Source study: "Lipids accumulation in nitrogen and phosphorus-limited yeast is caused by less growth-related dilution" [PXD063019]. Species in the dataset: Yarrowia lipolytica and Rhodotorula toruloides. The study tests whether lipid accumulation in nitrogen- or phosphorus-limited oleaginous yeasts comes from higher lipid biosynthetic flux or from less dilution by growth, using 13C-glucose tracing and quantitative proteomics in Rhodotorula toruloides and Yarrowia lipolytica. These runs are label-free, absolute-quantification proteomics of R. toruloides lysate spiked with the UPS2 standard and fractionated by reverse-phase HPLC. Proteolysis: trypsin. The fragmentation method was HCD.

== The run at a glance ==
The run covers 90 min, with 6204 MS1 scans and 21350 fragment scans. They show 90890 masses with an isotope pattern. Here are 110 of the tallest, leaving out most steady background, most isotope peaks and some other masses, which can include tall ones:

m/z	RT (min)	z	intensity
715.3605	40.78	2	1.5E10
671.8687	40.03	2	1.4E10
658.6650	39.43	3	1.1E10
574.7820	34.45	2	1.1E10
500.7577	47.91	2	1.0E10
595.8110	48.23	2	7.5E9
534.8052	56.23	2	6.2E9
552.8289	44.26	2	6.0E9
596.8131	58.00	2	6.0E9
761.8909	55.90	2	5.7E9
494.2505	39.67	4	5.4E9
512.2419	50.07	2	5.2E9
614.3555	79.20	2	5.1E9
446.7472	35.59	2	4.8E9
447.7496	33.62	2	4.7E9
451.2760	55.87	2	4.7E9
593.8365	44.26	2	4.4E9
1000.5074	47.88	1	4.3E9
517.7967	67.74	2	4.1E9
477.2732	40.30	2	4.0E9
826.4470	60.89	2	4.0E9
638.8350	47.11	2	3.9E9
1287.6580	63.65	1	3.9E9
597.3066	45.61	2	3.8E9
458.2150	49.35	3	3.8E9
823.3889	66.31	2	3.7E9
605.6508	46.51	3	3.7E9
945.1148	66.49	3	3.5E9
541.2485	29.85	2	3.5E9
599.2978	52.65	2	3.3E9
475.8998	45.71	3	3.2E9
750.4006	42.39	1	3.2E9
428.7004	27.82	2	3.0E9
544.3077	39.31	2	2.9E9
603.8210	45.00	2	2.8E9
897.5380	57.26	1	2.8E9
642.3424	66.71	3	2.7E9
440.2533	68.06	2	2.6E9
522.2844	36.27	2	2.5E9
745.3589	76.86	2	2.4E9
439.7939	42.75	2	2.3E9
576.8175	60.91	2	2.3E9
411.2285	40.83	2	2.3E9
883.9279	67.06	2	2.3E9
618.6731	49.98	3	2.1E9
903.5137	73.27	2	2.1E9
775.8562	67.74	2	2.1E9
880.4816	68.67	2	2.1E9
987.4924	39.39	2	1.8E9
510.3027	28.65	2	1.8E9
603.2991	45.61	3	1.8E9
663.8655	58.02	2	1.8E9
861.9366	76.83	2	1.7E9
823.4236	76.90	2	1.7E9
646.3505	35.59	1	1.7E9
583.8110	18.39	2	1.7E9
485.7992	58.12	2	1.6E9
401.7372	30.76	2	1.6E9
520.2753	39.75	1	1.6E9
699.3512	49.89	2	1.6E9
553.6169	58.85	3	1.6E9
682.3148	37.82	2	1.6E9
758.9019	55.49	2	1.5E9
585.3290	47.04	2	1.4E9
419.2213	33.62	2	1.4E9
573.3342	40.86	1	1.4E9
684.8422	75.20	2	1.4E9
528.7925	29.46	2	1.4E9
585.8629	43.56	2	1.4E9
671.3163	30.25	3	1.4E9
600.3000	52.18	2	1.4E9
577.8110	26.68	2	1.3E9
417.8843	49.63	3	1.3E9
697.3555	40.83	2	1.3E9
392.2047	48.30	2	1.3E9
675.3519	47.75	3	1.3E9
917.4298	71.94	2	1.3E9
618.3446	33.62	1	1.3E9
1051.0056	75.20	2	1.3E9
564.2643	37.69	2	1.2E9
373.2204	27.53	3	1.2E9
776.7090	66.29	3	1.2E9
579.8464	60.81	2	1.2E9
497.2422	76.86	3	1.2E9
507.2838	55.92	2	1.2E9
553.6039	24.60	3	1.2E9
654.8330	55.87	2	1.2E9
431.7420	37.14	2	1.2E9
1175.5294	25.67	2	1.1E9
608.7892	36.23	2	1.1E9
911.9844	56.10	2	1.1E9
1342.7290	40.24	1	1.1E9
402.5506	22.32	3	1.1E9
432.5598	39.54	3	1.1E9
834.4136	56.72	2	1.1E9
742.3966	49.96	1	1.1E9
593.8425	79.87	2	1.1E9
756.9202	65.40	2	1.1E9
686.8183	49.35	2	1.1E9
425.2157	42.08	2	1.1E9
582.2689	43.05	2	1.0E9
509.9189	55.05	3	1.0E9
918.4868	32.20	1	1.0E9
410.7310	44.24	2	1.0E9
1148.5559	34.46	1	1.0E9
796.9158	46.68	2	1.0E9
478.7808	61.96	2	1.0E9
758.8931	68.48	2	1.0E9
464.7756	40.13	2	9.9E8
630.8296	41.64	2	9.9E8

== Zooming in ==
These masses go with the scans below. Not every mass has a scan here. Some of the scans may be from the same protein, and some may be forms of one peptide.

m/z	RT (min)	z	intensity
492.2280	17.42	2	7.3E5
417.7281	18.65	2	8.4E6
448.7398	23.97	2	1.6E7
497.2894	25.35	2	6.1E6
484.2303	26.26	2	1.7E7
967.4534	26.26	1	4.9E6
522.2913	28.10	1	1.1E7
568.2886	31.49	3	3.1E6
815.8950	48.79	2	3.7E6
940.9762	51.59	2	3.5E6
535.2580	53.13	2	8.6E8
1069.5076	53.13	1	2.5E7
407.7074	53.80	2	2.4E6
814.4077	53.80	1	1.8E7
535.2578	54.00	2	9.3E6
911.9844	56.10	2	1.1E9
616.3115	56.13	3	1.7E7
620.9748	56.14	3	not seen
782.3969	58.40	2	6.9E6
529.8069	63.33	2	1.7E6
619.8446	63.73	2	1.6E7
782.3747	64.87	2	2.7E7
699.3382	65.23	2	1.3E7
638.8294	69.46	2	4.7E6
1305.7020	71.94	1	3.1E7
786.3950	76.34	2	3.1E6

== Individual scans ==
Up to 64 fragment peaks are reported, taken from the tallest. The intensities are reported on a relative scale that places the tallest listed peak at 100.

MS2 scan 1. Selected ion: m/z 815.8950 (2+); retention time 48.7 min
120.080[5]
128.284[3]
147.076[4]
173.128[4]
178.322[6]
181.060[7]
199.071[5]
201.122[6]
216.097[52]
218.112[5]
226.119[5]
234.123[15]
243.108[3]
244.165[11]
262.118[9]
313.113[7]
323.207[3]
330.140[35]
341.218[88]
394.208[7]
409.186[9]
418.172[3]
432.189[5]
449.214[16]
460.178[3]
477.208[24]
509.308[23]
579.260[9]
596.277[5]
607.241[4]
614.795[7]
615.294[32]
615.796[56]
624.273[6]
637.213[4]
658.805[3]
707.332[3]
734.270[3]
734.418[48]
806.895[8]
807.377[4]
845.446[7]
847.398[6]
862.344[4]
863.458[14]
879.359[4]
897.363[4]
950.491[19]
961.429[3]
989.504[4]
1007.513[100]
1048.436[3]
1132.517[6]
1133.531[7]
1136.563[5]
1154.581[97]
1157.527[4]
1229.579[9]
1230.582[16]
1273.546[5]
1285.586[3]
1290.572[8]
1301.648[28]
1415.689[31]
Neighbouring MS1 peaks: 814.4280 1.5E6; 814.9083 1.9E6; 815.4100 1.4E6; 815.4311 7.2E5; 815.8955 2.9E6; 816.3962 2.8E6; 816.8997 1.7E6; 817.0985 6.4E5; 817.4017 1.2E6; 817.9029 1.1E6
Labelled peaks:
* 244.17 = y2+
* 341.22 = y3+
* 509.31 = y5+
* 734.42 = y7+
* 863.46 = y8+
* 950.49 = y9+
* 1007.51 = y10+
* 1154.58 = y11+
* 1301.65 = y12+
* 1415.69 = y13+
* 216.10 = b2+
* 330.14 = b3+
* 477.21 = b4+
* 624.27 = b5+
* 897.36 = b8+
* 1290.57 = b12+
* 323.21 = y3-H2O+
* 845.45 = y8-H2O+
* 989.50 = y10-H2O+
* 1136.56 = y11-H2O+
* 199.07 = b2-NH3+
* 313.11 = b3-NH3+
* 460.18 = b4-NH3+
* 879.36 = b8-H2O+
* 1273.55 = b12-NH3+
* 449.21 = a4+
* 596.28 = a5+
* 806.90 = precursor-H2O++
* 807.38 = precursor-NH3++
* 226.12 = internal PQ
* 234.12 = internal NF-CO
* 243.11 = internal QN
* 262.12 = internal NF
* 394.21 = internal PQPA
* 409.19 = internal NFF
* 120.08 = imm(F)
Match: SQNFFGSEPQPAPPK
Estimated probability: 99%
Competing matches: nothing close
Protein: BY PROTMAP: gi|342319280|gb|EGU11229.1| Serine/arginine repetitive matrix protein 2 [Rhodotorula glutinis ATCC 204091] (FGENESH: predicted gene_1.830, A0A0K3C5K5)

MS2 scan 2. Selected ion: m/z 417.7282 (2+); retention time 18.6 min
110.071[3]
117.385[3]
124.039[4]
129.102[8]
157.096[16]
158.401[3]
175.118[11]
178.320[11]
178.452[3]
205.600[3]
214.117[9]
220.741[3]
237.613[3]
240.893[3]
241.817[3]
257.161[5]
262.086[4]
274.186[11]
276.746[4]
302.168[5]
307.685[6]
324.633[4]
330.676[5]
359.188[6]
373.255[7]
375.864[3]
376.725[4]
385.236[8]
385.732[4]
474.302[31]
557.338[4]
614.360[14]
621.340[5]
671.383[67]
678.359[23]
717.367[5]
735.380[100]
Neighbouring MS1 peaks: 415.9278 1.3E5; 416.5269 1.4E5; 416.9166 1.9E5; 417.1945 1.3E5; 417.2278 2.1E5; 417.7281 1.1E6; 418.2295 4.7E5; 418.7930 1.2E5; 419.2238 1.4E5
Labelled peaks:
* 175.12 = y1+
* 274.19 = y2+
* 373.26 = y3+
* 474.30 = y4+
* 621.34 = y5+
* 678.36 = y6+
* 735.38 = y7+
* 157.10 = b2+
* 214.12 = b3+
* 257.16 = y2-NH3+
* 557.34 = y5-CH4SO+
* 302.17 = y5-H2O++
* 614.36 = y6-CH4SO+
* 330.68 = y6-H2O++
* 671.38 = y7-CH4SO+
* 717.37 = y7-H2O+
* 359.19 = y7-H2O++
* 129.10 = a2+
* 262.09 = internal GGM[Oxidation]
Match: VGGM[Oxidation]TVVR
Estimated probability: 99%
Competing matches: nothing close
Protein: Putative GGC1-protein of the mitochondrial carrier family (AAT19DRAFT_13757, A0A061BIG1)

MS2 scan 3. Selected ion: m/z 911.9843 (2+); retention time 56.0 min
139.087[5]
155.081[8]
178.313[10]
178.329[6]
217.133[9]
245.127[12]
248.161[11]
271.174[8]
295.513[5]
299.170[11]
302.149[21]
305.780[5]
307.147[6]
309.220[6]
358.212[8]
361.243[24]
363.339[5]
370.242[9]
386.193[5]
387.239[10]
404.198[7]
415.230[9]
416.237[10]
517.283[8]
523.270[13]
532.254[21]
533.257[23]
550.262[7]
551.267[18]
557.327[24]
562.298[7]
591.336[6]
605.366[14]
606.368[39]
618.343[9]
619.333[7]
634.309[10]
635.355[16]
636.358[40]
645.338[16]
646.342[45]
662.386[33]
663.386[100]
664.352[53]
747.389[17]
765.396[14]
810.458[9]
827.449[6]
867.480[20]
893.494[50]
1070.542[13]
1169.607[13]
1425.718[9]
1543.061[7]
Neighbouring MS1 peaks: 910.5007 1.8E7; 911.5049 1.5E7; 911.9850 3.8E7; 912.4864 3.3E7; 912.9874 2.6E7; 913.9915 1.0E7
Labelled peaks:
* 557.33 = y5+
* 827.45 = y8+
* 1070.54 = y10+
* 1169.61 = y11+
* 1425.72 = y13+
* 299.17 = b4+
* 271.17 = a4+
Match: AAGVVQQVQDAAQPVVDK
Estimated probability: 90%
Competing matches: nothing close
Protein: BY PROTMAP: gi|342319280|gb|EGU11229.1| Serine/arginine repetitive matrix protein 2 [Rhodotorula glutinis ATCC 204091] (FGENESH: predicted gene_1.830, A0A0K3C5K5)

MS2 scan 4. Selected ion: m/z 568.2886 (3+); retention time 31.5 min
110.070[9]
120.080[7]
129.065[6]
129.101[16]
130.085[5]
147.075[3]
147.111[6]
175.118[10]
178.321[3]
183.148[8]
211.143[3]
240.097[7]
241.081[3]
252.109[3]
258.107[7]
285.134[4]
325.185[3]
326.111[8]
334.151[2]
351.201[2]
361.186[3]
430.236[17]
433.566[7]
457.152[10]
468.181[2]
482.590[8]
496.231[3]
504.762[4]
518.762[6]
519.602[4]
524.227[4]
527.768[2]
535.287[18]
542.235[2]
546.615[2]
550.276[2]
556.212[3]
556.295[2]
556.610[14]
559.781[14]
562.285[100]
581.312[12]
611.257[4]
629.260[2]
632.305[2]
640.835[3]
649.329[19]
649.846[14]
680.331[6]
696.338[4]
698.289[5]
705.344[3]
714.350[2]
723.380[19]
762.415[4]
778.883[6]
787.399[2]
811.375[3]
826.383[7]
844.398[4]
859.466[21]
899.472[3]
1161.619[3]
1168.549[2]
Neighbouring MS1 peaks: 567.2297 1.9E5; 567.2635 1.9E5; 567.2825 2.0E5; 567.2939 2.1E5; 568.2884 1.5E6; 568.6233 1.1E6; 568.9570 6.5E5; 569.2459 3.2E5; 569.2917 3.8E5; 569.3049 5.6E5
Labelled peaks:
* 147.11 = y1+
* 351.20 = y3+
* 535.29 = y5+
* 649.33 = y6+
* 762.42 = y7+
* 859.47 = y8+
* 430.24 = y8++
* 1161.62 = y11+
* 581.31 = y11++
* 649.85 = y12++
* 433.57 = y12+++
* 723.38 = y13++
* 482.59 = y13+++
* 787.40 = y14++
* 258.11 = b2+
* 542.24 = b4+
* 629.26 = b5+
* 844.40 = b7+
* 527.77 = b9++
* 705.34 = b13++
* 778.88 = b14++
* 129.10 = y1-H2O+
* 130.09 = y1-NH3+
* 632.31 = y6-NH3+
* 640.84 = y12-H2O++
* 240.10 = b2-H2O+
* 241.08 = b2-NH3+
* 524.23 = b4-H2O+
* 611.26 = b5-H2O+
* 698.29 = b6-H2O+
* 826.38 = b7-H2O+
* 518.76 = b9-H2O++
* 696.34 = b13-H2O++
* 562.29 = precursor-H2O+++
* 183.15 = internal PI-CO
* 211.14 = internal PI
* 285.13 = internal FH
* 325.19 = internal PIN
* 110.07 = imm(H)
* 120.08 = imm(F)
Match: EQFHSSKPINPSGFK
Estimated probability: 99%
Competing matches: nothing close
Protein: Dolichol-phosphate mannosyltransferase subunit 1 (FGENESH: predicted gene_3.650, A0A0K3CBU1)

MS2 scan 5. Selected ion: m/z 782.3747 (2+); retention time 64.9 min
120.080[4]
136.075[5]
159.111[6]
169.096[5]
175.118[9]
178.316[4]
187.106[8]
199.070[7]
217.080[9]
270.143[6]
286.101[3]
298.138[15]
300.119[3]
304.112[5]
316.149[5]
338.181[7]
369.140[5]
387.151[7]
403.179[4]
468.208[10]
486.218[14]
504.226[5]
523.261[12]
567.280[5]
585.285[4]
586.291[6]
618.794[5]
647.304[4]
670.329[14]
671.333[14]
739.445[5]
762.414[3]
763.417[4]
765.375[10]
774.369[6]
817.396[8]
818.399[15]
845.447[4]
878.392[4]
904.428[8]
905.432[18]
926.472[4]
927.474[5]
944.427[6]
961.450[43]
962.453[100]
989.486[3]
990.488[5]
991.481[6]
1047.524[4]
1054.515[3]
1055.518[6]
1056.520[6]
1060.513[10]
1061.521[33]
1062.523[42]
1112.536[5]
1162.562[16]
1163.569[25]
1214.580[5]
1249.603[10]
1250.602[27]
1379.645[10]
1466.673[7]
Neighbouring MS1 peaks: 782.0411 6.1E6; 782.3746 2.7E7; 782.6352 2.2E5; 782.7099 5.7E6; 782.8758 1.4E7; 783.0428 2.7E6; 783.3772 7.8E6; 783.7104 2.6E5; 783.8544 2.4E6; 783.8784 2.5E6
Labelled peaks:
* 175.12 = y1+
* 338.18 = y2+
* 523.26 = y4+
* 670.33 = y5+
* 817.40 = y6+
* 904.43 = y7+
* 961.45 = y8+
* 1060.51 = y9+
* 187.11 = b2+
* 316.15 = b3+
* 403.18 = b4+
* 504.23 = b5+
* 944.43 = y8-NH3+
* 169.10 = b2-H2O+
* 298.14 = b3-H2O+
* 486.22 = b5-H2O+
* 585.29 = b6-H2O+
* 159.11 = a2+
* 286.10 = internal SES-H2O
* 304.11 = internal SES
* 120.08 = imm(F)
* 136.08 = imm(Y)
Match: VSESTVGSFFGQYR
Estimated probability: 99%
Competing matches: nothing close
Protein: BY PROTMAP: gi|342321265|gb|EGU13199.1| Proteophosphoglycan ppg4 [Rhodotorula glutinis ATCC 204091] (FGENESH: predicted gene_9.430, A0A0K3CJV9)

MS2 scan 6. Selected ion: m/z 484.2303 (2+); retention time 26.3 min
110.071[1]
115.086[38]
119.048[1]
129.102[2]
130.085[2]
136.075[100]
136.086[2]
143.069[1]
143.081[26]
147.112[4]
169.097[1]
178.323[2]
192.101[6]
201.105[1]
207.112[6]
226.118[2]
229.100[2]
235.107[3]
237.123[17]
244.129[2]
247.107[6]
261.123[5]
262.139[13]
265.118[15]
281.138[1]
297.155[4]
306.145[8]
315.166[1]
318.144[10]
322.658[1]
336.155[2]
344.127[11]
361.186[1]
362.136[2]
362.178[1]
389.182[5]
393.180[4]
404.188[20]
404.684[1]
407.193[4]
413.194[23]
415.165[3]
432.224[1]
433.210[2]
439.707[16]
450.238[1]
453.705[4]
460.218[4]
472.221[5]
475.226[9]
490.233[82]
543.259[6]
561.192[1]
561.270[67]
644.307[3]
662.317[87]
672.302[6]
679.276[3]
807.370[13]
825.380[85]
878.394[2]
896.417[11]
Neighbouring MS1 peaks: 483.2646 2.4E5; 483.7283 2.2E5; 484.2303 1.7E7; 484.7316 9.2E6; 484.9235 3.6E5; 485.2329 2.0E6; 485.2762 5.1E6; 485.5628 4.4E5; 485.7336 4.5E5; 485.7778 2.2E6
Labelled peaks:
* 147.11 = y1+
* 262.14 = y2+
* 393.18 = y3+
* 490.23 = y4+
* 561.27 = y5+
* 281.14 = y5++
* 662.32 = y6+
* 825.38 = y7+
* 413.19 = y7++
* 896.42 = y8+
* 143.08 = b2+
* 306.15 = b3+
* 407.19 = b4+
* 129.10 = y1-H2O+
* 130.09 = y1-NH3+
* 244.13 = y2-H2O+
* 472.22 = y4-H2O+
* 543.26 = y5-H2O+
* 644.31 = y6-H2O+
* 322.66 = y6-H2O++
* 807.37 = y7-H2O+
* 404.19 = y7-H2O++
* 404.68 = y7-NH3++
* 439.71 = y8-H2O++
* 389.18 = b4-H2O+
* 460.22 = b5-H2O+
* 115.09 = a2+
* 475.23 = precursor-H2O++
* 169.10 = internal AP
* 201.11 = internal PM-CO
* 207.11 = internal AY-CO
* 229.10 = internal PM
* 235.11 = internal AY
* 237.12 = internal YT-CO
* 247.11 = internal YT-H2O
* 265.12 = internal YT
* 318.14 = internal AYT-H2O
* 336.16 = internal AYT
* 344.13 = internal PMD
* 415.17 = internal APMD
* 433.21 = internal YTAP
* 136.08 = imm(Y)
Match: AAYTAPMDK
Estimated probability: 99%
Competing matches: nothing close
Protein: BY PROTMAP: gi|342321265|gb|EGU13199.1| Proteophosphoglycan ppg4 [Rhodotorula glutinis ATCC 204091] (FGENESH: predicted gene_9.430, A0A0K3CJV9)

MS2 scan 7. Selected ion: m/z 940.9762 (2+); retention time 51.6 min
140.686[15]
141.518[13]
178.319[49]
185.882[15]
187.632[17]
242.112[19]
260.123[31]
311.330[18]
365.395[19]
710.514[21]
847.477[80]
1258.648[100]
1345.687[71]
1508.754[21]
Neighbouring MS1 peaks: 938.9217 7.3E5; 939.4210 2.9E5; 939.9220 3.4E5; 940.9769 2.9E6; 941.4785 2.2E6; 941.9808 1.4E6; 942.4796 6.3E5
Labelled peaks:
* 847.48 = y8+
* 1258.65 = y12+
* 1345.69 = y13+
* 1508.75 = y14+
* 260.12 = b3+
* 242.11 = b3-H2O+
Match: TSALYSPADQPPNGPPIR
Estimated probability: 90%
Competing matches: nothing close
Protein: Dolichol-phosphate mannosyltransferase subunit 1 (FGENESH: predicted gene_3.650, A0A0K3CBU1)

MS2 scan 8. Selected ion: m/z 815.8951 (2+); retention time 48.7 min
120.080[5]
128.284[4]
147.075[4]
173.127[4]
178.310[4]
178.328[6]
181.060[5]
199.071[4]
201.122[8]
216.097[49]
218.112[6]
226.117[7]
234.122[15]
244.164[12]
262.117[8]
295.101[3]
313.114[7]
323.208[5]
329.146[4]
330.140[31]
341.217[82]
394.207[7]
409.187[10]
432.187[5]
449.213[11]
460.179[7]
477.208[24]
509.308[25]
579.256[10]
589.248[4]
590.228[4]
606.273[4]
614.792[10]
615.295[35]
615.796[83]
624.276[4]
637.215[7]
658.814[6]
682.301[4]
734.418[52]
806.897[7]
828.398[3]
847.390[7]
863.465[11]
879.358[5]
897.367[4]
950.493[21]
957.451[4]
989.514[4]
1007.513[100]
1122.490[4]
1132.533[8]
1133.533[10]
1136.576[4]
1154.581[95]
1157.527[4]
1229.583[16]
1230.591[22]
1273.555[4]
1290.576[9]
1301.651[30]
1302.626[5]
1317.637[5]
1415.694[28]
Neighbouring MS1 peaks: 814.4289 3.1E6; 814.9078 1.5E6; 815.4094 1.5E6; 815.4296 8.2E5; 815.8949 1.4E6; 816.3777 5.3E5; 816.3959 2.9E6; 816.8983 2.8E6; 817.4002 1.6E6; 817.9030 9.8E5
Same precursor as scan 1 and at about the same time. Recurring here: scan 1's y5+, y7+, y8+, y9+, y10+, y11+, y12+ and y13+.
Labelled peaks:
* 244.16 = y2+
* 341.22 = y3+
* 509.31 = y5+
* 734.42 = y7+
* 863.47 = y8+
* 950.49 = y9+
* 1007.51 = y10+
* 1154.58 = y11+
* 1301.65 = y12+
* 1415.69 = y13+
* 216.10 = b2+
* 330.14 = b3+
* 477.21 = b4+
* 624.28 = b5+
* 897.37 = b8+
* 1122.49 = b10+
* 1290.58 = b12+
* 323.21 = y3-H2O+
* 1136.58 = y11-H2O+
* 199.07 = b2-NH3+
* 313.11 = b3-NH3+
* 460.18 = b4-NH3+
* 879.36 = b8-H2O+
* 1273.56 = b12-NH3+
* 449.21 = a4+
* 806.90 = precursor-H2O++
* 226.12 = internal PQ
* 234.12 = internal NF-CO
* 262.12 = internal NF
* 394.21 = internal PQPA
* 409.19 = internal NFF
* 120.08 = imm(F)
Match: SQNFFGSEPQPAPPK
Estimated probability: 99%
Competing matches: nothing close
Protein: BY PROTMAP: gi|342319280|gb|EGU11229.1| Serine/arginine repetitive matrix protein 2 [Rhodotorula glutinis ATCC 204091] (FGENESH: predicted gene_1.830, A0A0K3C5K5)

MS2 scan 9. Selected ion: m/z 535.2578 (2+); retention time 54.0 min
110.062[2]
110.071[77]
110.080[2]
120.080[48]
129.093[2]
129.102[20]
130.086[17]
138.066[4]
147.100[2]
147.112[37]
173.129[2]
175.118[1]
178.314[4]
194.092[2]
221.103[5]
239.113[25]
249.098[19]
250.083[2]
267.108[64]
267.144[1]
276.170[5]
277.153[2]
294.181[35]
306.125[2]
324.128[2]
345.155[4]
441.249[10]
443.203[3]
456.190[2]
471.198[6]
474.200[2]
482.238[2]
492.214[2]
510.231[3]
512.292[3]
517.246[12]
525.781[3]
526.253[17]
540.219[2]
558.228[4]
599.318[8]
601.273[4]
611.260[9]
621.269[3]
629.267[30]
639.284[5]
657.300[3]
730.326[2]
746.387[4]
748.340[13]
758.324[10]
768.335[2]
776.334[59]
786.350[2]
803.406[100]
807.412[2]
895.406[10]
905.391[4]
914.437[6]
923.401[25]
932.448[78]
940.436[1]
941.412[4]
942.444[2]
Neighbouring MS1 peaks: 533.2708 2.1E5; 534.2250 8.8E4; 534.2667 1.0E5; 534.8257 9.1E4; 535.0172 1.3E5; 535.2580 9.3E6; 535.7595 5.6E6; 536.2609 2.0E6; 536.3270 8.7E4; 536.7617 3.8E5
Labelled peaks:
* 147.11 = y1+
* 294.18 = y2+
* 441.25 = y3+
* 599.32 = y5+
* 746.39 = y6+
* 803.41 = y7+
* 932.45 = y8+
* 267.11 = b2+
* 324.13 = b3+
* 471.20 = b4+
* 558.23 = b5+
* 629.27 = b6+
* 776.33 = b7+
* 923.40 = b8+
* 129.10 = y1-H2O+
* 130.09 = y1-NH3+
* 276.17 = y2-H2O+
* 277.15 = y2-NH3+
* 914.44 = y8-H2O+
* 249.10 = b2-H2O+
* 540.22 = b5-H2O+
* 611.26 = b6-H2O+
* 758.32 = b7-H2O+
* 905.39 = b8-H2O+
* 239.11 = a2+
* 443.20 = a4+
* 601.27 = a6+
* 748.34 = a7+
* 895.41 = a8+
* 526.25 = precursor-H2O++
* 110.07 = imm(H)
* 120.08 = imm(F)
Match: HEGFSAFFK
Estimated probability: 99%
Competing matches: nothing close
Protein: Putative GGC1-protein of the mitochondrial carrier family (AAT19DRAFT_13757, A0A061BIG1)

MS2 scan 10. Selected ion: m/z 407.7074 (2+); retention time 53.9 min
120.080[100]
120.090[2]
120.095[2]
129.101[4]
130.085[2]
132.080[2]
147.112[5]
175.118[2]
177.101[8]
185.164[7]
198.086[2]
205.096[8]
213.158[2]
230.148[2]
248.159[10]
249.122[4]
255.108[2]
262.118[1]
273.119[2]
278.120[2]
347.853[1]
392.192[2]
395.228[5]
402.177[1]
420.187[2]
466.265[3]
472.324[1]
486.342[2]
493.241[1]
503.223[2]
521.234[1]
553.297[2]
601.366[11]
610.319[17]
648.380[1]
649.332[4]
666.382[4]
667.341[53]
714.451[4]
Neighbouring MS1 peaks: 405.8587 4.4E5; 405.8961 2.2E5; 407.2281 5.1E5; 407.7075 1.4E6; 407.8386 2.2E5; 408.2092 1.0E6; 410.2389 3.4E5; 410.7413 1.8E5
Labelled peaks:
* 147.11 = y1+
* 248.16 = y2+
* 395.23 = y3+
* 466.27 = y4+
* 553.30 = y5+
* 610.32 = y6+
* 667.34 = y7+
* 205.10 = b2+
* 262.12 = b3+
* 420.19 = b5+
* 129.10 = y1-H2O+
* 130.09 = y1-NH3+
* 230.15 = y2-H2O+
* 649.33 = y7-H2O+
* 402.18 = b5-H2O+
* 177.10 = a2+
* 392.19 = a5+
* 249.12 = internal FT
* 273.12 = internal GGSA
* 120.08 = imm(F)
Match: FGGSAFTK
Estimated probability: 99%
Competing matches: nothing close
Protein: Putative GGC1-protein of the mitochondrial carrier family (AAT19DRAFT_13757, A0A061BIG1)

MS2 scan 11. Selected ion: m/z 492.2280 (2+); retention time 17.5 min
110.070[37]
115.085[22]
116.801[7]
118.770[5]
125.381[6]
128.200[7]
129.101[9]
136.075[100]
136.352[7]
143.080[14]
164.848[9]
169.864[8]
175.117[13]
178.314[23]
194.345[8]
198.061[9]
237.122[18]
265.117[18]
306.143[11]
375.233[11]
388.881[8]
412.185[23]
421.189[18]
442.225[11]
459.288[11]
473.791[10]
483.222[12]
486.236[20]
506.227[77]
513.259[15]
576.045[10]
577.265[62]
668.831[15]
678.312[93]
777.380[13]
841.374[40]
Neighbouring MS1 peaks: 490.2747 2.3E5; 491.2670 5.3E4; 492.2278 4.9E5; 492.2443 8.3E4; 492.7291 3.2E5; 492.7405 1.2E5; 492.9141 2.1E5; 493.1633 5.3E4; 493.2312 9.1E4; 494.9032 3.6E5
Compared with scan 6, this peptide measures about 16.00 Da heavier. The peaks in common include that scan's b2+ and b3+. Shifted by that mass, divided by the ion's charge: scan 6's y4+ to 506.23, y5+ to 577.27, y6+ to 678.31, y7+ to 841.37, y7++ to 421.19.
Labelled peaks:
* 506.23 = y4+
* 577.27 = y5+
* 678.31 = y6+
* 841.37 = y7+
* 421.19 = y7++
* 143.08 = b2+
* 306.14 = b3+
* 129.10 = y1-H2O+
* 442.23 = y4-CH4SO+
* 777.38 = y7-CH4SO+
* 412.19 = y7-H2O++
* 115.09 = a2+
* 483.22 = precursor-H2O++
* 237.12 = internal YT-CO
* 265.12 = internal YT
* 136.08 = imm(Y)
Match: AAYTAPM[Oxidation]DK
Estimated probability: 98%
Competing matches: nothing close
Protein: BY PROTMAP: gi|342321265|gb|EGU13199.1| Proteophosphoglycan ppg4 [Rhodotorula glutinis ATCC 204091] (FGENESH: predicted gene_9.430, A0A0K3CJV9)

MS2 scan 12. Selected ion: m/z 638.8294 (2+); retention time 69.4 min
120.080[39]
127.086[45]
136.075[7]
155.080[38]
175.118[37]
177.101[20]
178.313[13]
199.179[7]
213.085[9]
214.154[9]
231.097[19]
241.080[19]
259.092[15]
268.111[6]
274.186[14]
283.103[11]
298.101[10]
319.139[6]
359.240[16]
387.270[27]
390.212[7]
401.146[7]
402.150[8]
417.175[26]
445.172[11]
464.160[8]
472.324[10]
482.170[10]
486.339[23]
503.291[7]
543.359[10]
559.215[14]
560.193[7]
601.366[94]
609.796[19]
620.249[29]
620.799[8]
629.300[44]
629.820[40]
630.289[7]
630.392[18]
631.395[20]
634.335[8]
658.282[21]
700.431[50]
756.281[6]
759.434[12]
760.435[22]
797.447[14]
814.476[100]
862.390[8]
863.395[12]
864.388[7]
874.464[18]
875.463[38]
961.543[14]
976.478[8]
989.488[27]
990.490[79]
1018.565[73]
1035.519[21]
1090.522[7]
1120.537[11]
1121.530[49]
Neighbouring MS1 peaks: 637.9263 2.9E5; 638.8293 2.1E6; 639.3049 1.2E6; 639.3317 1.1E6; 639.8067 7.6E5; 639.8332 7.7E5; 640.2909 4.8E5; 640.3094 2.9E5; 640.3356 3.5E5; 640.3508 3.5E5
Labelled peaks:
* 175.12 = y1+
* 274.19 = y2+
* 387.27 = y3+
* 486.34 = y4+
* 601.37 = y5+
* 700.43 = y6+
* 814.48 = y7+
* 961.54 = y8+
* 1018.57 = y9+
* 259.09 = b2+
* 797.45 = y7-NH3+
* 241.08 = b2-H2O+
* 298.10 = b3-H2O+
* 445.17 = b4-H2O+
* 559.22 = b5-H2O+
* 560.19 = b5-NH3+
* 658.28 = b6-H2O+
* 231.10 = a2+
* 629.82 = precursor-H2O++
* 319.14 = internal GFN
* 120.08 = imm(F)
Match: EEGFNVDVLVR
Estimated probability: 99%
Competing matches: nothing close
Protein: Dolichol-phosphate mannosyltransferase subunit 1 (FGENESH: predicted gene_3.650, A0A0K3CBU1)

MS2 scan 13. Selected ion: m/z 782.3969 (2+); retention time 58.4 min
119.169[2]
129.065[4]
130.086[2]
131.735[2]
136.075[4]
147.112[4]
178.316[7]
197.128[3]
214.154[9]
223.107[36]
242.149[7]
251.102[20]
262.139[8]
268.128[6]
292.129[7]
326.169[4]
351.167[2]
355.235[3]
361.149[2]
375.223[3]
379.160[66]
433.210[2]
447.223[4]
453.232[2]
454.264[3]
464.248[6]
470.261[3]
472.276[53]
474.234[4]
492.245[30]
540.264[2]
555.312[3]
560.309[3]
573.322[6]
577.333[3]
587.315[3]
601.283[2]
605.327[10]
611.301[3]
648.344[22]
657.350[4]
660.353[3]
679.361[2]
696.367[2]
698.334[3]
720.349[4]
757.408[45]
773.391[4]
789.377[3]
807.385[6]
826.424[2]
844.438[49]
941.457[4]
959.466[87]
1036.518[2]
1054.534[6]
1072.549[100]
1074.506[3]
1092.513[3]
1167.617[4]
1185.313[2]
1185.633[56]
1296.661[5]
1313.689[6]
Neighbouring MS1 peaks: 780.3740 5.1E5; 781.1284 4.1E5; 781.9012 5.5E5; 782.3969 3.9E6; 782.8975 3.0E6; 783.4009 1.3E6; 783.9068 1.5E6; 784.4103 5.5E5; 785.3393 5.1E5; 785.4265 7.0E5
Labelled peaks:
* 147.11 = y1+
* 262.14 = y2+
* 375.22 = y3+
* 472.28 = y4+
* 573.32 = y5+
* 660.35 = y6+
* 757.41 = y7+
* 844.44 = y8+
* 959.47 = y9+
* 1072.55 = y10+
* 1185.63 = y11+
* 1313.69 = y12+
* 657.35 = y12++
* 251.10 = b2+
* 379.16 = b3+
* 492.25 = b4+
* 605.33 = b5+
* 720.35 = b6+
* 807.39 = b7+
* 1092.51 = b10+
* 130.09 = y1-NH3+
* 454.26 = y4-H2O+
* 555.31 = y5-H2O+
* 826.42 = y8-H2O+
* 941.46 = y9-H2O+
* 1054.53 = y10-H2O+
* 1167.62 = y11-H2O+
* 1296.66 = y12-NH3+
* 648.34 = y12-H2O++
* 361.15 = b3-H2O+
* 474.23 = b4-H2O+
* 587.32 = b5-H2O+
* 789.38 = b7-H2O+
* 1074.51 = b10-H2O+
* 223.11 = a2+
* 351.17 = a3+
* 464.25 = a4+
* 577.33 = a5+
* 773.39 = precursor-H2O++
* 214.15 = internal QI-CO
* 242.15 = internal QI
* 292.13 = internal YQ
* 326.17 = internal PLD
* 355.24 = internal QIL
* 470.26 = internal QILD
* 611.30 = internal PSTPLD
* 136.08 = imm(Y)
Match: SYQILDSPSTPLDK
Estimated probability: 99%
Competing matches: nothing close
Protein: GDP-fucose protein O-fucosyltransferase family protein (AAT19DRAFT_11312, A0A2S9ZXW1)

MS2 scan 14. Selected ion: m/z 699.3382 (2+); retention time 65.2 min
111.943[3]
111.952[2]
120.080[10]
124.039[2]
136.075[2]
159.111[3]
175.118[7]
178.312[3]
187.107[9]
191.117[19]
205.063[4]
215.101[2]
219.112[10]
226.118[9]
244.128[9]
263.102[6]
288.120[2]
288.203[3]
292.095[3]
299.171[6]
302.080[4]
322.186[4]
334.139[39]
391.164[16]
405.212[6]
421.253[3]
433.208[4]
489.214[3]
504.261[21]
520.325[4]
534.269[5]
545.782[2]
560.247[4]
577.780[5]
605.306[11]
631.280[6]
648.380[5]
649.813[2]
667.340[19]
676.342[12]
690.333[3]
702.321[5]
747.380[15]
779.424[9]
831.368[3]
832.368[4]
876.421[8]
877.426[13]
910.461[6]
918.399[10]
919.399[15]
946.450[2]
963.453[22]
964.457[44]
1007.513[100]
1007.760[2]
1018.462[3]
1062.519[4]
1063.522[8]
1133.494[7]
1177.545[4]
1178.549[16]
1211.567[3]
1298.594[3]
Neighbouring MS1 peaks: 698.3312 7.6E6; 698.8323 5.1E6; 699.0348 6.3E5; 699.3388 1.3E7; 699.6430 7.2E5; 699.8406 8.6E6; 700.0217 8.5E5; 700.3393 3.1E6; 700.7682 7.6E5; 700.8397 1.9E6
Labelled peaks:
* 175.12 = y1+
* 322.19 = y2+
* 421.25 = y3+
* 520.33 = y4+
* 648.38 = y5+
* 779.42 = y6+
* 910.46 = y7+
* 1007.51 = y8+
* 504.26 = y8++
* 577.78 = y9++
* 1211.57 = y10+
* 1298.59 = y11+
* 649.81 = y11++
* 187.11 = b2+
* 244.13 = b3+
* 391.16 = b4+
* 545.78 = y9-CH4SO++
* 226.12 = b3-H2O+
* 159.11 = a2+
* 667.34 = precursor-CH4SO++
* 690.33 = precursor-H2O++
* 292.10 = internal SGM[Oxidation]
* 120.08 = imm(F)
Match: VSGM[Oxidation]PMMQVVFR
Estimated probability: 99%
Competing matches: nothing close
Protein: Putative GGC1-protein of the mitochondrial carrier family (AAT19DRAFT_13757, A0A061BIG1)

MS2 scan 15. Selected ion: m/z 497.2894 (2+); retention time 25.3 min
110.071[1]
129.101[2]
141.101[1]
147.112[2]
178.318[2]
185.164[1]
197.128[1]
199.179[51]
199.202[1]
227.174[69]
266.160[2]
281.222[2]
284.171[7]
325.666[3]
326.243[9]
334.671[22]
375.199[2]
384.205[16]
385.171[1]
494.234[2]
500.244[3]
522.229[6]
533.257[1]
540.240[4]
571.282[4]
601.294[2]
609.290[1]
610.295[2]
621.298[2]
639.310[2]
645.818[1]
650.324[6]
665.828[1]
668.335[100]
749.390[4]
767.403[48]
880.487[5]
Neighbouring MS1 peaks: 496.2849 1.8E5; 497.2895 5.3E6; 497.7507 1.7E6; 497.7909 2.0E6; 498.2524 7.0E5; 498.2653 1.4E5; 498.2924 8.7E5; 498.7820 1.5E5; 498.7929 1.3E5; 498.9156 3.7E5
Labelled peaks:
* 147.11 = y1+
* 284.17 = y2+
* 500.24 = y4+
* 571.28 = y5+
* 668.34 = y6+
* 334.67 = y6++
* 767.40 = y7+
* 384.21 = y7++
* 880.49 = y8+
* 227.17 = b2+
* 326.24 = b3+
* 129.10 = y1-H2O+
* 266.16 = y2-H2O+
* 650.32 = y6-H2O+
* 325.67 = y6-H2O++
* 749.39 = y7-H2O+
* 375.20 = y7-H2O++
* 199.18 = a2+
* 197.13 = internal VP
* 385.17 = internal PASE
* 522.23 = internal PASEH
* 110.07 = imm(H)
Match: IIVPASEHK
Estimated probability: 70%
Competing matches: LLVPASEHK (prob. 25%)
The I/L forms fit the peaks equally well.
Protein: BY PROTMAP: gi|342321265|gb|EGU13199.1| Proteophosphoglycan ppg4 [Rhodotorula glutinis ATCC 204091] (FGENESH: predicted gene_9.430, A0A0K3CJV9)

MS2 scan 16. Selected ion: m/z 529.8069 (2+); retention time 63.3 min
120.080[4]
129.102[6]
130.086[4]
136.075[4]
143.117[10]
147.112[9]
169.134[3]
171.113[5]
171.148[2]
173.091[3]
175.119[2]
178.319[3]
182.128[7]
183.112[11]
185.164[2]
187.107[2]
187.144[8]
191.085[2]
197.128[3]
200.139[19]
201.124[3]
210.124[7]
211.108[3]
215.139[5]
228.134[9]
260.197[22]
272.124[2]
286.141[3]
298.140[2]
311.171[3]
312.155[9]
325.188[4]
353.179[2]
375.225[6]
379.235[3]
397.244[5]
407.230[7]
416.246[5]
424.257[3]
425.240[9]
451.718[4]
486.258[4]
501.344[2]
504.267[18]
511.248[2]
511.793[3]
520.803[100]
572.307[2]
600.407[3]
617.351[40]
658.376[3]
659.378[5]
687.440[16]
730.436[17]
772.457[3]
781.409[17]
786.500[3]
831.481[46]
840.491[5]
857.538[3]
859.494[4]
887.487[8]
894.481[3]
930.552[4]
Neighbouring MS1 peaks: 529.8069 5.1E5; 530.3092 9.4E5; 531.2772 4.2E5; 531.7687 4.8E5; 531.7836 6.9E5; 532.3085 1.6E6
Labelled peaks:
* 147.11 = y1+
* 260.20 = y2+
* 375.23 = y3+
* 504.27 = y4+
* 617.35 = y5+
* 730.44 = y6+
* 831.48 = y7+
* 416.25 = y7++
* 930.55 = y8+
* 228.13 = b2+
* 129.10 = y1-H2O+
* 130.09 = y1-NH3+
* 486.26 = y4-H2O+
* 210.12 = b2-H2O+
* 211.11 = b2-NH3+
* 311.17 = b3-H2O+
* 312.16 = b3-NH3+
* 424.26 = b4-H2O+
* 425.24 = b4-NH3+
* 781.41 = b7-H2O+
* 200.14 = a2+
* 520.80 = precursor-H2O++
* 183.11 = internal VT-H2O
* 187.14 = internal TL-CO
* 197.13 = internal TL-H2O
* 201.12 = internal VT
* 215.14 = internal TL
Match: QVTLLEDLK
Estimated probability: 99%
Competing matches: nothing close
Protein: FGENESH: predicted gene_10.262 protein (FGENESH: predicted gene_10.262, A0A0K3CIS1)

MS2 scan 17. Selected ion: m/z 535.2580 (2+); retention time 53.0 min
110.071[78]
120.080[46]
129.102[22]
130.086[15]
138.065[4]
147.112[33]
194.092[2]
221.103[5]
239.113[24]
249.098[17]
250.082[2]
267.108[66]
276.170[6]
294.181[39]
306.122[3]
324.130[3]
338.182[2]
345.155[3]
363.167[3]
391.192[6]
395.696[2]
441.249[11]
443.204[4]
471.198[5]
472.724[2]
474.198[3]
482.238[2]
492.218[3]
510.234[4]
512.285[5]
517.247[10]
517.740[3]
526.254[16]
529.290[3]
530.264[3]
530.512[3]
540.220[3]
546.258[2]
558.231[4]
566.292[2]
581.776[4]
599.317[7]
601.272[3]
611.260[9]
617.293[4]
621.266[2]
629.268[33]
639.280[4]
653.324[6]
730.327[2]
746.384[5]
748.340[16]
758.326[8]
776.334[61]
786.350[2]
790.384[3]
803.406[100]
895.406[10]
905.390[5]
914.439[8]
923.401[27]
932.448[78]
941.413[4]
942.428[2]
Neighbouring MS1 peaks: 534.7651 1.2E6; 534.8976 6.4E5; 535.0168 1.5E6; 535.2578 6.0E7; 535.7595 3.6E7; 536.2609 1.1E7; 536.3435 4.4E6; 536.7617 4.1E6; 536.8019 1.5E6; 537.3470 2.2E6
The same precursor as scan 9. Recurring here: that scan's b8+, y1+, y2+, y3+, y5+, y6+, y7+ and y8+.
Labelled peaks:
* 147.11 = y1+
* 294.18 = y2+
* 441.25 = y3+
* 512.29 = y4+
* 599.32 = y5+
* 746.38 = y6+
* 803.41 = y7+
* 932.45 = y8+
* 267.11 = b2+
* 324.13 = b3+
* 471.20 = b4+
* 558.23 = b5+
* 629.27 = b6+
* 776.33 = b7+
* 923.40 = b8+
* 129.10 = y1-H2O+
* 130.09 = y1-NH3+
* 276.17 = y2-H2O+
* 914.44 = y8-H2O+
* 249.10 = b2-H2O+
* 306.12 = b3-H2O+
* 540.22 = b5-H2O+
* 611.26 = b6-H2O+
* 758.33 = b7-H2O+
* 905.39 = b8-H2O+
* 239.11 = a2+
* 443.20 = a4+
* 601.27 = a6+
* 748.34 = a7+
* 895.41 = a8+
* 526.25 = precursor-H2O++
* 363.17 = internal GFSA
* 110.07 = imm(H)
* 120.08 = imm(F)
Match: HEGFSAFFK
Estimated probability: 99%
Competing matches: nothing close
Protein: Putative GGC1-protein of the mitochondrial carrier family (AAT19DRAFT_13757, A0A061BIG1)

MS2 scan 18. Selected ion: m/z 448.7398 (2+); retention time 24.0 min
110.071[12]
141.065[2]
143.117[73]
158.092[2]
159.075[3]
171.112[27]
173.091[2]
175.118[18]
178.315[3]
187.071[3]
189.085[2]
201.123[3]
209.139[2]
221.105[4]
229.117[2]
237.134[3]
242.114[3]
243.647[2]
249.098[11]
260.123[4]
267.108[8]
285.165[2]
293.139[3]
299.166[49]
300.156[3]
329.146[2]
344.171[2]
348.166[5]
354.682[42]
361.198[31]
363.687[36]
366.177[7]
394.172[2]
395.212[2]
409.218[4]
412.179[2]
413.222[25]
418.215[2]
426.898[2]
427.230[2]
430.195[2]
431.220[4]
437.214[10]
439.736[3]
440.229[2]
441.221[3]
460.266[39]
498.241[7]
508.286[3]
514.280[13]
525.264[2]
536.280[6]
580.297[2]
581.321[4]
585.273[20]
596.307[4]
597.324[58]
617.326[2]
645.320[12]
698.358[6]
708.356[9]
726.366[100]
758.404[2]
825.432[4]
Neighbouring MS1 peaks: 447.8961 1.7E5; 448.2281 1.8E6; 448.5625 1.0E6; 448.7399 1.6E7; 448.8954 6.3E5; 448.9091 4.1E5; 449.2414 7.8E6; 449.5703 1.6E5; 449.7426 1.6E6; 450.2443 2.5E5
Labelled peaks:
* 175.12 = y1+
* 361.20 = y2+
* 460.27 = y3+
* 597.32 = y4+
* 299.17 = y4++
* 726.37 = y5+
* 363.69 = y5++
* 825.43 = y6+
* 413.22 = y6++
* 171.11 = b2+
* 300.16 = b3+
* 437.21 = b4+
* 536.28 = b5+
* 158.09 = y1-NH3+
* 344.17 = y2-NH3+
* 580.30 = y4-NH3+
* 708.36 = y5-H2O+
* 354.68 = y5-H2O++
* 143.12 = a2+
* 409.22 = a4+
* 508.29 = a5+
* 439.74 = precursor-H2O++
* 440.23 = precursor-NH3++
* 201.12 = internal VE-CO
* 209.14 = internal HV-CO
* 229.12 = internal VE
* 237.13 = internal HV
* 249.10 = internal EH-H2O
* 267.11 = internal EH
* 348.17 = internal VEH-H2O
* 366.18 = internal VEH
* 110.07 = imm(H)
Match: AVEHVWR
Estimated probability: 99%
Competing matches: nothing close
Protein: Probable methionine--tRNA ligase, mitochondrial (FGENESH: predicted gene_7.383, A0A0K3CHM2)
Probably co-isolated: M[Oxidation]RPLMLSGHER [z=3] - y3+ 441.22, y4+ 498.24, b4+ 514.28, y5+ 585.27, b5+ 645.32, y6+ 698.36, b6+ 758.40

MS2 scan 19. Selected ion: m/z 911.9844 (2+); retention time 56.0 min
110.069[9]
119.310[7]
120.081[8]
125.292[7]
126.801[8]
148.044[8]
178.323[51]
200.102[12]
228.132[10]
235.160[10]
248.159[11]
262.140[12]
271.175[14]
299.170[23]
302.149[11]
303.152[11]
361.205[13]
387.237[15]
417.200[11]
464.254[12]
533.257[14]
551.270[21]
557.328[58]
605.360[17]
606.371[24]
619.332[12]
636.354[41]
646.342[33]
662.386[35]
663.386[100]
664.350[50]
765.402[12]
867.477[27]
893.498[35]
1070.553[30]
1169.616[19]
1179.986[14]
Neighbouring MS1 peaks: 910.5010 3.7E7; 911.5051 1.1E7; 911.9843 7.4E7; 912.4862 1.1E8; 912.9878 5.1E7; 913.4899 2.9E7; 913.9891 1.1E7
Same precursor as scan 3 and at about the same time. The peaks in common include scan 3's b4+, y5+, y10+ and y11+.
Labelled peaks:
* 262.14 = y2+
* 361.21 = y3+
* 557.33 = y5+
* 1070.55 = y10+
* 1169.62 = y11+
* 200.10 = b3+
* 299.17 = b4+
* 867.48 = y17-H2O++
* 636.35 = b7-H2O+
* 271.18 = a4+
* 228.13 = internal AGV
Match: AAGVVQQVQDAAQPVVDK
Estimated probability: 90%
Competing matches: nothing close
Protein: BY PROTMAP: gi|342319280|gb|EGU11229.1| Serine/arginine repetitive matrix protein 2 [Rhodotorula glutinis ATCC 204091] (FGENESH: predicted gene_1.830, A0A0K3C5K5)

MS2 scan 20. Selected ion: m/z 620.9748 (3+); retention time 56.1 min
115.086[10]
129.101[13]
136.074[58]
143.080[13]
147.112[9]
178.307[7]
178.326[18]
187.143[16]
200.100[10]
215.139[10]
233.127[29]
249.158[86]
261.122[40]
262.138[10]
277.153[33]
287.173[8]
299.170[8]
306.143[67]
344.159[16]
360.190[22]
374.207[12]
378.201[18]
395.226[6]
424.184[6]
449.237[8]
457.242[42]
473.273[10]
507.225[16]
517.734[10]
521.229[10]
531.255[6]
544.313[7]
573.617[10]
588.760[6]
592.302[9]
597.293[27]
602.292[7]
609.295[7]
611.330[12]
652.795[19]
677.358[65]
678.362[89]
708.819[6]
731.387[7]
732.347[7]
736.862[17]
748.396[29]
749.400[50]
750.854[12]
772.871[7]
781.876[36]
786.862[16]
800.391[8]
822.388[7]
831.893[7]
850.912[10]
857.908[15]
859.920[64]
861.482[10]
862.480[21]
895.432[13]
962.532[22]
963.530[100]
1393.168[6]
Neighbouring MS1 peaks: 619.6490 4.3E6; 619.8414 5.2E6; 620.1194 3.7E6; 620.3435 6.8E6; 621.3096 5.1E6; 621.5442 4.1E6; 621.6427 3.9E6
Labelled peaks:
* 147.11 = y1+
* 262.14 = y2+
* 732.35 = y13++
* 781.88 = y14++
* 859.92 = y16++
* 573.62 = y16+++
* 895.43 = y17++
* 597.29 = y17+++
* 143.08 = b2+
* 200.10 = b3+
* 299.17 = b4+
* 129.10 = y1-H2O+
* 772.87 = y14-H2O++
* 850.91 = y16-H2O++
* 115.09 = a2+
Match: AAGVVQQVQDAAQPVVDK, carrying a calcium ion in place of two protons (+37.947 Da) at an undetermined site
Estimated probability: 30%
Competing matches: anything else (prob. 70%)
Protein: BY PROTMAP: gi|342319280|gb|EGU11229.1| Serine/arginine repetitive matrix protein 2 [Rhodotorula glutinis ATCC 204091] (FGENESH: predicted gene_1.830, A0A0K3C5K5), if the peptide is right

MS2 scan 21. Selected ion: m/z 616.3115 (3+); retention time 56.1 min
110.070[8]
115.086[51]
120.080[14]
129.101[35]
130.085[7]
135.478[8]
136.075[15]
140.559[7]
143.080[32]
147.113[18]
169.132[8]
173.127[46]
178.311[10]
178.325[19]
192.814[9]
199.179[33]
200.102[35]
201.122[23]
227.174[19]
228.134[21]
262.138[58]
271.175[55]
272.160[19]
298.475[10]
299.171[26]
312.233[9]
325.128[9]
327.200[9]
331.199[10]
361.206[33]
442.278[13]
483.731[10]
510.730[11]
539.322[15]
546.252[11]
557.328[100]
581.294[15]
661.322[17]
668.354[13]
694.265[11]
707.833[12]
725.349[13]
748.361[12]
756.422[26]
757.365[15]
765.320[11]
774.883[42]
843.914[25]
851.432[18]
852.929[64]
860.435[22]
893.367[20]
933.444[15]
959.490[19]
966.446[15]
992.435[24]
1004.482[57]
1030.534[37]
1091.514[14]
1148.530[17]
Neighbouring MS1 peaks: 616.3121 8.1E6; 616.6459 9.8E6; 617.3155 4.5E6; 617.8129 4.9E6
Compared with scan 19, the neutral mass is about 23.96 Da heavier. The peaks in common include scan 19's b3+, b4+, y2+, y3+ and y5+.
Labelled peaks:
* 147.11 = y1+
* 262.14 = y2+
* 361.21 = y3+
* 557.33 = y5+
* 756.42 = y7+
* 966.45 = y9+
* 483.73 = y9++
* 661.32 = y12++
* 725.35 = y13++
* 774.88 = y14++
* 852.93 = y16++
* 143.08 = b2+
* 200.10 = b3+
* 299.17 = b4+
* 1091.51 = b11+
* 129.10 = y1-H2O+
* 130.09 = y1-NH3+
* 539.32 = y5-H2O+
* 668.35 = y6-NH3+
* 843.91 = y16-H2O++
* 115.09 = a2+
* 271.18 = a4+
* 228.13 = internal VQ
* 327.20 = internal VVQ
Match: AAGVVQQVQDAAQPVVDK plus an aluminium ion in place of three protons (+23.958 Da), site not determined
Estimated probability: 90%
Competing matches: nothing close
Protein: BY PROTMAP: gi|342319280|gb|EGU11229.1| Serine/arginine repetitive matrix protein 2 [Rhodotorula glutinis ATCC 204091] (FGENESH: predicted gene_1.830, A0A0K3C5K5)

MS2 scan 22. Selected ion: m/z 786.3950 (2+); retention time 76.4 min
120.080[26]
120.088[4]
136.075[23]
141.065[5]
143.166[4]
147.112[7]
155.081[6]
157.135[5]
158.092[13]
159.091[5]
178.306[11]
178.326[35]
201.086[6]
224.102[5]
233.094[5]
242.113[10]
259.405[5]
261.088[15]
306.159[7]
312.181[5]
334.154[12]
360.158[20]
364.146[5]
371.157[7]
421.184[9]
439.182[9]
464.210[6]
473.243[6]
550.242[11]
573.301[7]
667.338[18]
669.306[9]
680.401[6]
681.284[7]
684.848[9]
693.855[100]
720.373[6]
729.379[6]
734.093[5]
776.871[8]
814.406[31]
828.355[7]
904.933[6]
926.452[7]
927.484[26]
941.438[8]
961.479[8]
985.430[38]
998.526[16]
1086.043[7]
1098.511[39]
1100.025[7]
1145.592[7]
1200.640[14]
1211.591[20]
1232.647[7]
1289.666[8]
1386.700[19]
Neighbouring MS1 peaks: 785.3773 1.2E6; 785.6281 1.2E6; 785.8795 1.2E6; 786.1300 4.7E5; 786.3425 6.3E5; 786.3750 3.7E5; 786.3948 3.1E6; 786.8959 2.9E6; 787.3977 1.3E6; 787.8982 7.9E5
Labelled peaks:
* 147.11 = y1+
* 667.34 = y7+
* 814.41 = y8+
* 927.48 = y9+
* 998.53 = y10+
* 1145.59 = y11+
* 573.30 = y11++
* 1232.65 = y12+
* 1289.67 = y13+
* 1386.70 = y14+
* 693.86 = y14++
* 729.38 = y15++
* 684.85 = y14-H2O++
* 720.37 = y15-H2O++
* 158.09 = a2+
* 155.08 = internal PG
* 224.10 = internal PGS-H2O
* 242.11 = internal PGS
* 120.08 = imm(F)
Match: NAPGSFALFGGSAFTK
Estimated probability: 99%
Competing matches: nothing close
Protein: Putative GGC1-protein of the mitochondrial carrier family (AAT19DRAFT_13757, A0A061BIG1)

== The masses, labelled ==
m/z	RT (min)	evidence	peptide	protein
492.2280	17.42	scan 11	AAYTAPM[Oxidation]DK	BY PROTMAP: gi|342321265|gb|EGU13199.1| Proteophosphoglycan ppg4 [Rhodotorula glutinis ATCC 204091] (A0A0K3CJV9)
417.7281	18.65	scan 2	VGGM[Oxidation]TVVR	Putative GGC1-protein of the mitochondrial carrier family (A0A061BIG1)
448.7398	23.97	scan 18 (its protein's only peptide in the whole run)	AVEHVWR	Probable methionine--tRNA ligase, mitochondrial (A0A0K3CHM2) (rests on one peptide)
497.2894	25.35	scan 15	IIVPASEHK (I or L uncertain)	BY PROTMAP: gi|342321265|gb|EGU13199.1| Proteophosphoglycan ppg4 [Rhodotorula glutinis ATCC 204091] (A0A0K3CJV9)
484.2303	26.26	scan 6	AAYTAPMDK	BY PROTMAP: gi|342321265|gb|EGU13199.1| Proteophosphoglycan ppg4 [Rhodotorula glutinis ATCC 204091] (A0A0K3CJV9)
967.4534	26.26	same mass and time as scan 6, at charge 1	AAYTAPMDK	BY PROTMAP: gi|342321265|gb|EGU13199.1| Proteophosphoglycan ppg4 [Rhodotorula glutinis ATCC 204091] (A0A0K3CJV9)
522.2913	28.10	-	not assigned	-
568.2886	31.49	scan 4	EQFHSSKPINPSGFK	Dolichol-phosphate mannosyltransferase subunit 1 (A0A0K3CBU1)
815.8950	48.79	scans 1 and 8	SQNFFGSEPQPAPPK	BY PROTMAP: gi|342319280|gb|EGU11229.1| Serine/arginine repetitive matrix protein 2 [Rhodotorula glutinis ATCC 204091] (A0A0K3C5K5)
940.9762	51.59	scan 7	TSALYSPADQPPNGPPIR	Dolichol-phosphate mannosyltransferase subunit 1 (A0A0K3CBU1)
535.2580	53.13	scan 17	HEGFSAFFK	Putative GGC1-protein of the mitochondrial carrier family (A0A061BIG1)
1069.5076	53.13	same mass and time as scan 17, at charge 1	HEGFSAFFK	Putative GGC1-protein of the mitochondrial carrier family (A0A061BIG1)
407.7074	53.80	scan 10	FGGSAFTK	Putative GGC1-protein of the mitochondrial carrier family (A0A061BIG1)
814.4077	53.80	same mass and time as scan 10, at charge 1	FGGSAFTK	Putative GGC1-protein of the mitochondrial carrier family (A0A061BIG1)
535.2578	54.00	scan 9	HEGFSAFFK	Putative GGC1-protein of the mitochondrial carrier family (A0A061BIG1)
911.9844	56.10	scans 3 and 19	AAGVVQQVQDAAQPVVDK	BY PROTMAP: gi|342319280|gb|EGU11229.1| Serine/arginine repetitive matrix protein 2 [Rhodotorula glutinis ATCC 204091] (A0A0K3C5K5)
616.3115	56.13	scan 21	AAGVVQQVQDAAQPVVDK plus an aluminium ion in place of three protons (+23.958 Da), site not determined	BY PROTMAP: gi|342319280|gb|EGU11229.1| Serine/arginine repetitive matrix protein 2 [Rhodotorula glutinis ATCC 204091] (A0A0K3C5K5)
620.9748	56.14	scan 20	AAGVVQQVQDAAQPVVDK and a calcium ion in place of two protons (+37.947 Da), position not fixed by the fragments (only a guess)	BY PROTMAP: gi|342319280|gb|EGU11229.1| Serine/arginine repetitive matrix protein 2 [Rhodotorula glutinis ATCC 204091] (A0A0K3C5K5), if the peptide is right
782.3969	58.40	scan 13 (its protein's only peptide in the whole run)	SYQILDSPSTPLDK	GDP-fucose protein O-fucosyltransferase family protein (A0A2S9ZXW1) (rests on one peptide)
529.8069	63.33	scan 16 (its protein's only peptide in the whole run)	QVTLLEDLK	FGENESH: predicted gene_10.262 protein (A0A0K3CIS1) (rests on one peptide)
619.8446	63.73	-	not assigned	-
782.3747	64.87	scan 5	VSESTVGSFFGQYR	BY PROTMAP: gi|342321265|gb|EGU13199.1| Proteophosphoglycan ppg4 [Rhodotorula glutinis ATCC 204091] (A0A0K3CJV9)
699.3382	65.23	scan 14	VSGM[Oxidation]PMMQVVFR	Putative GGC1-protein of the mitochondrial carrier family (A0A061BIG1)
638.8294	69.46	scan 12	EEGFNVDVLVR	Dolichol-phosphate mannosyltransferase subunit 1 (A0A0K3CBU1)
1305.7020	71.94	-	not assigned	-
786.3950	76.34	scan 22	NAPGSFALFGGSAFTK	Putative GGC1-protein of the mitochondrial carrier family (A0A061BIG1)

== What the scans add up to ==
- Scans 1, 3, 8, 19 and 21: 2 peptides of BY PROTMAP: gi|342319280|gb|EGU11229.1| Serine/arginine repetitive matrix protein 2 [Rhodotorula glutinis ATCC 204091] (FGENESH: predicted gene_1.830, A0A0K3C5K5). These scans cover residues 61-78 and 316-330 of its 350 residues. Scan 20 may belong here too.
- Scans 2, 9, 10, 14, 17 and 22: 5 peptides of Putative GGC1-protein of the mitochondrial carrier family (AAT19DRAFT_13757, A0A061BIG1). These scans cover residues 45-56, 179-194, 245-252 and 257-265 of its 296 residues.
- Scans 4, 7 and 12: 3 peptides of Dolichol-phosphate mannosyltransferase subunit 1 (FGENESH: predicted gene_3.650, A0A0K3CBU1). These scans cover residues 44-61, 115-125 and 224-238 of its 381 residues.
- Scans 5, 6, 11 and 15: 3 peptides of BY PROTMAP: gi|342321265|gb|EGU13199.1| Proteophosphoglycan ppg4 [Rhodotorula glutinis ATCC 204091] (FGENESH: predicted gene_9.430, A0A0K3CJV9). These scans cover residues 1191-1199, 1434-1447 and 1734-1742 of its 1806 residues.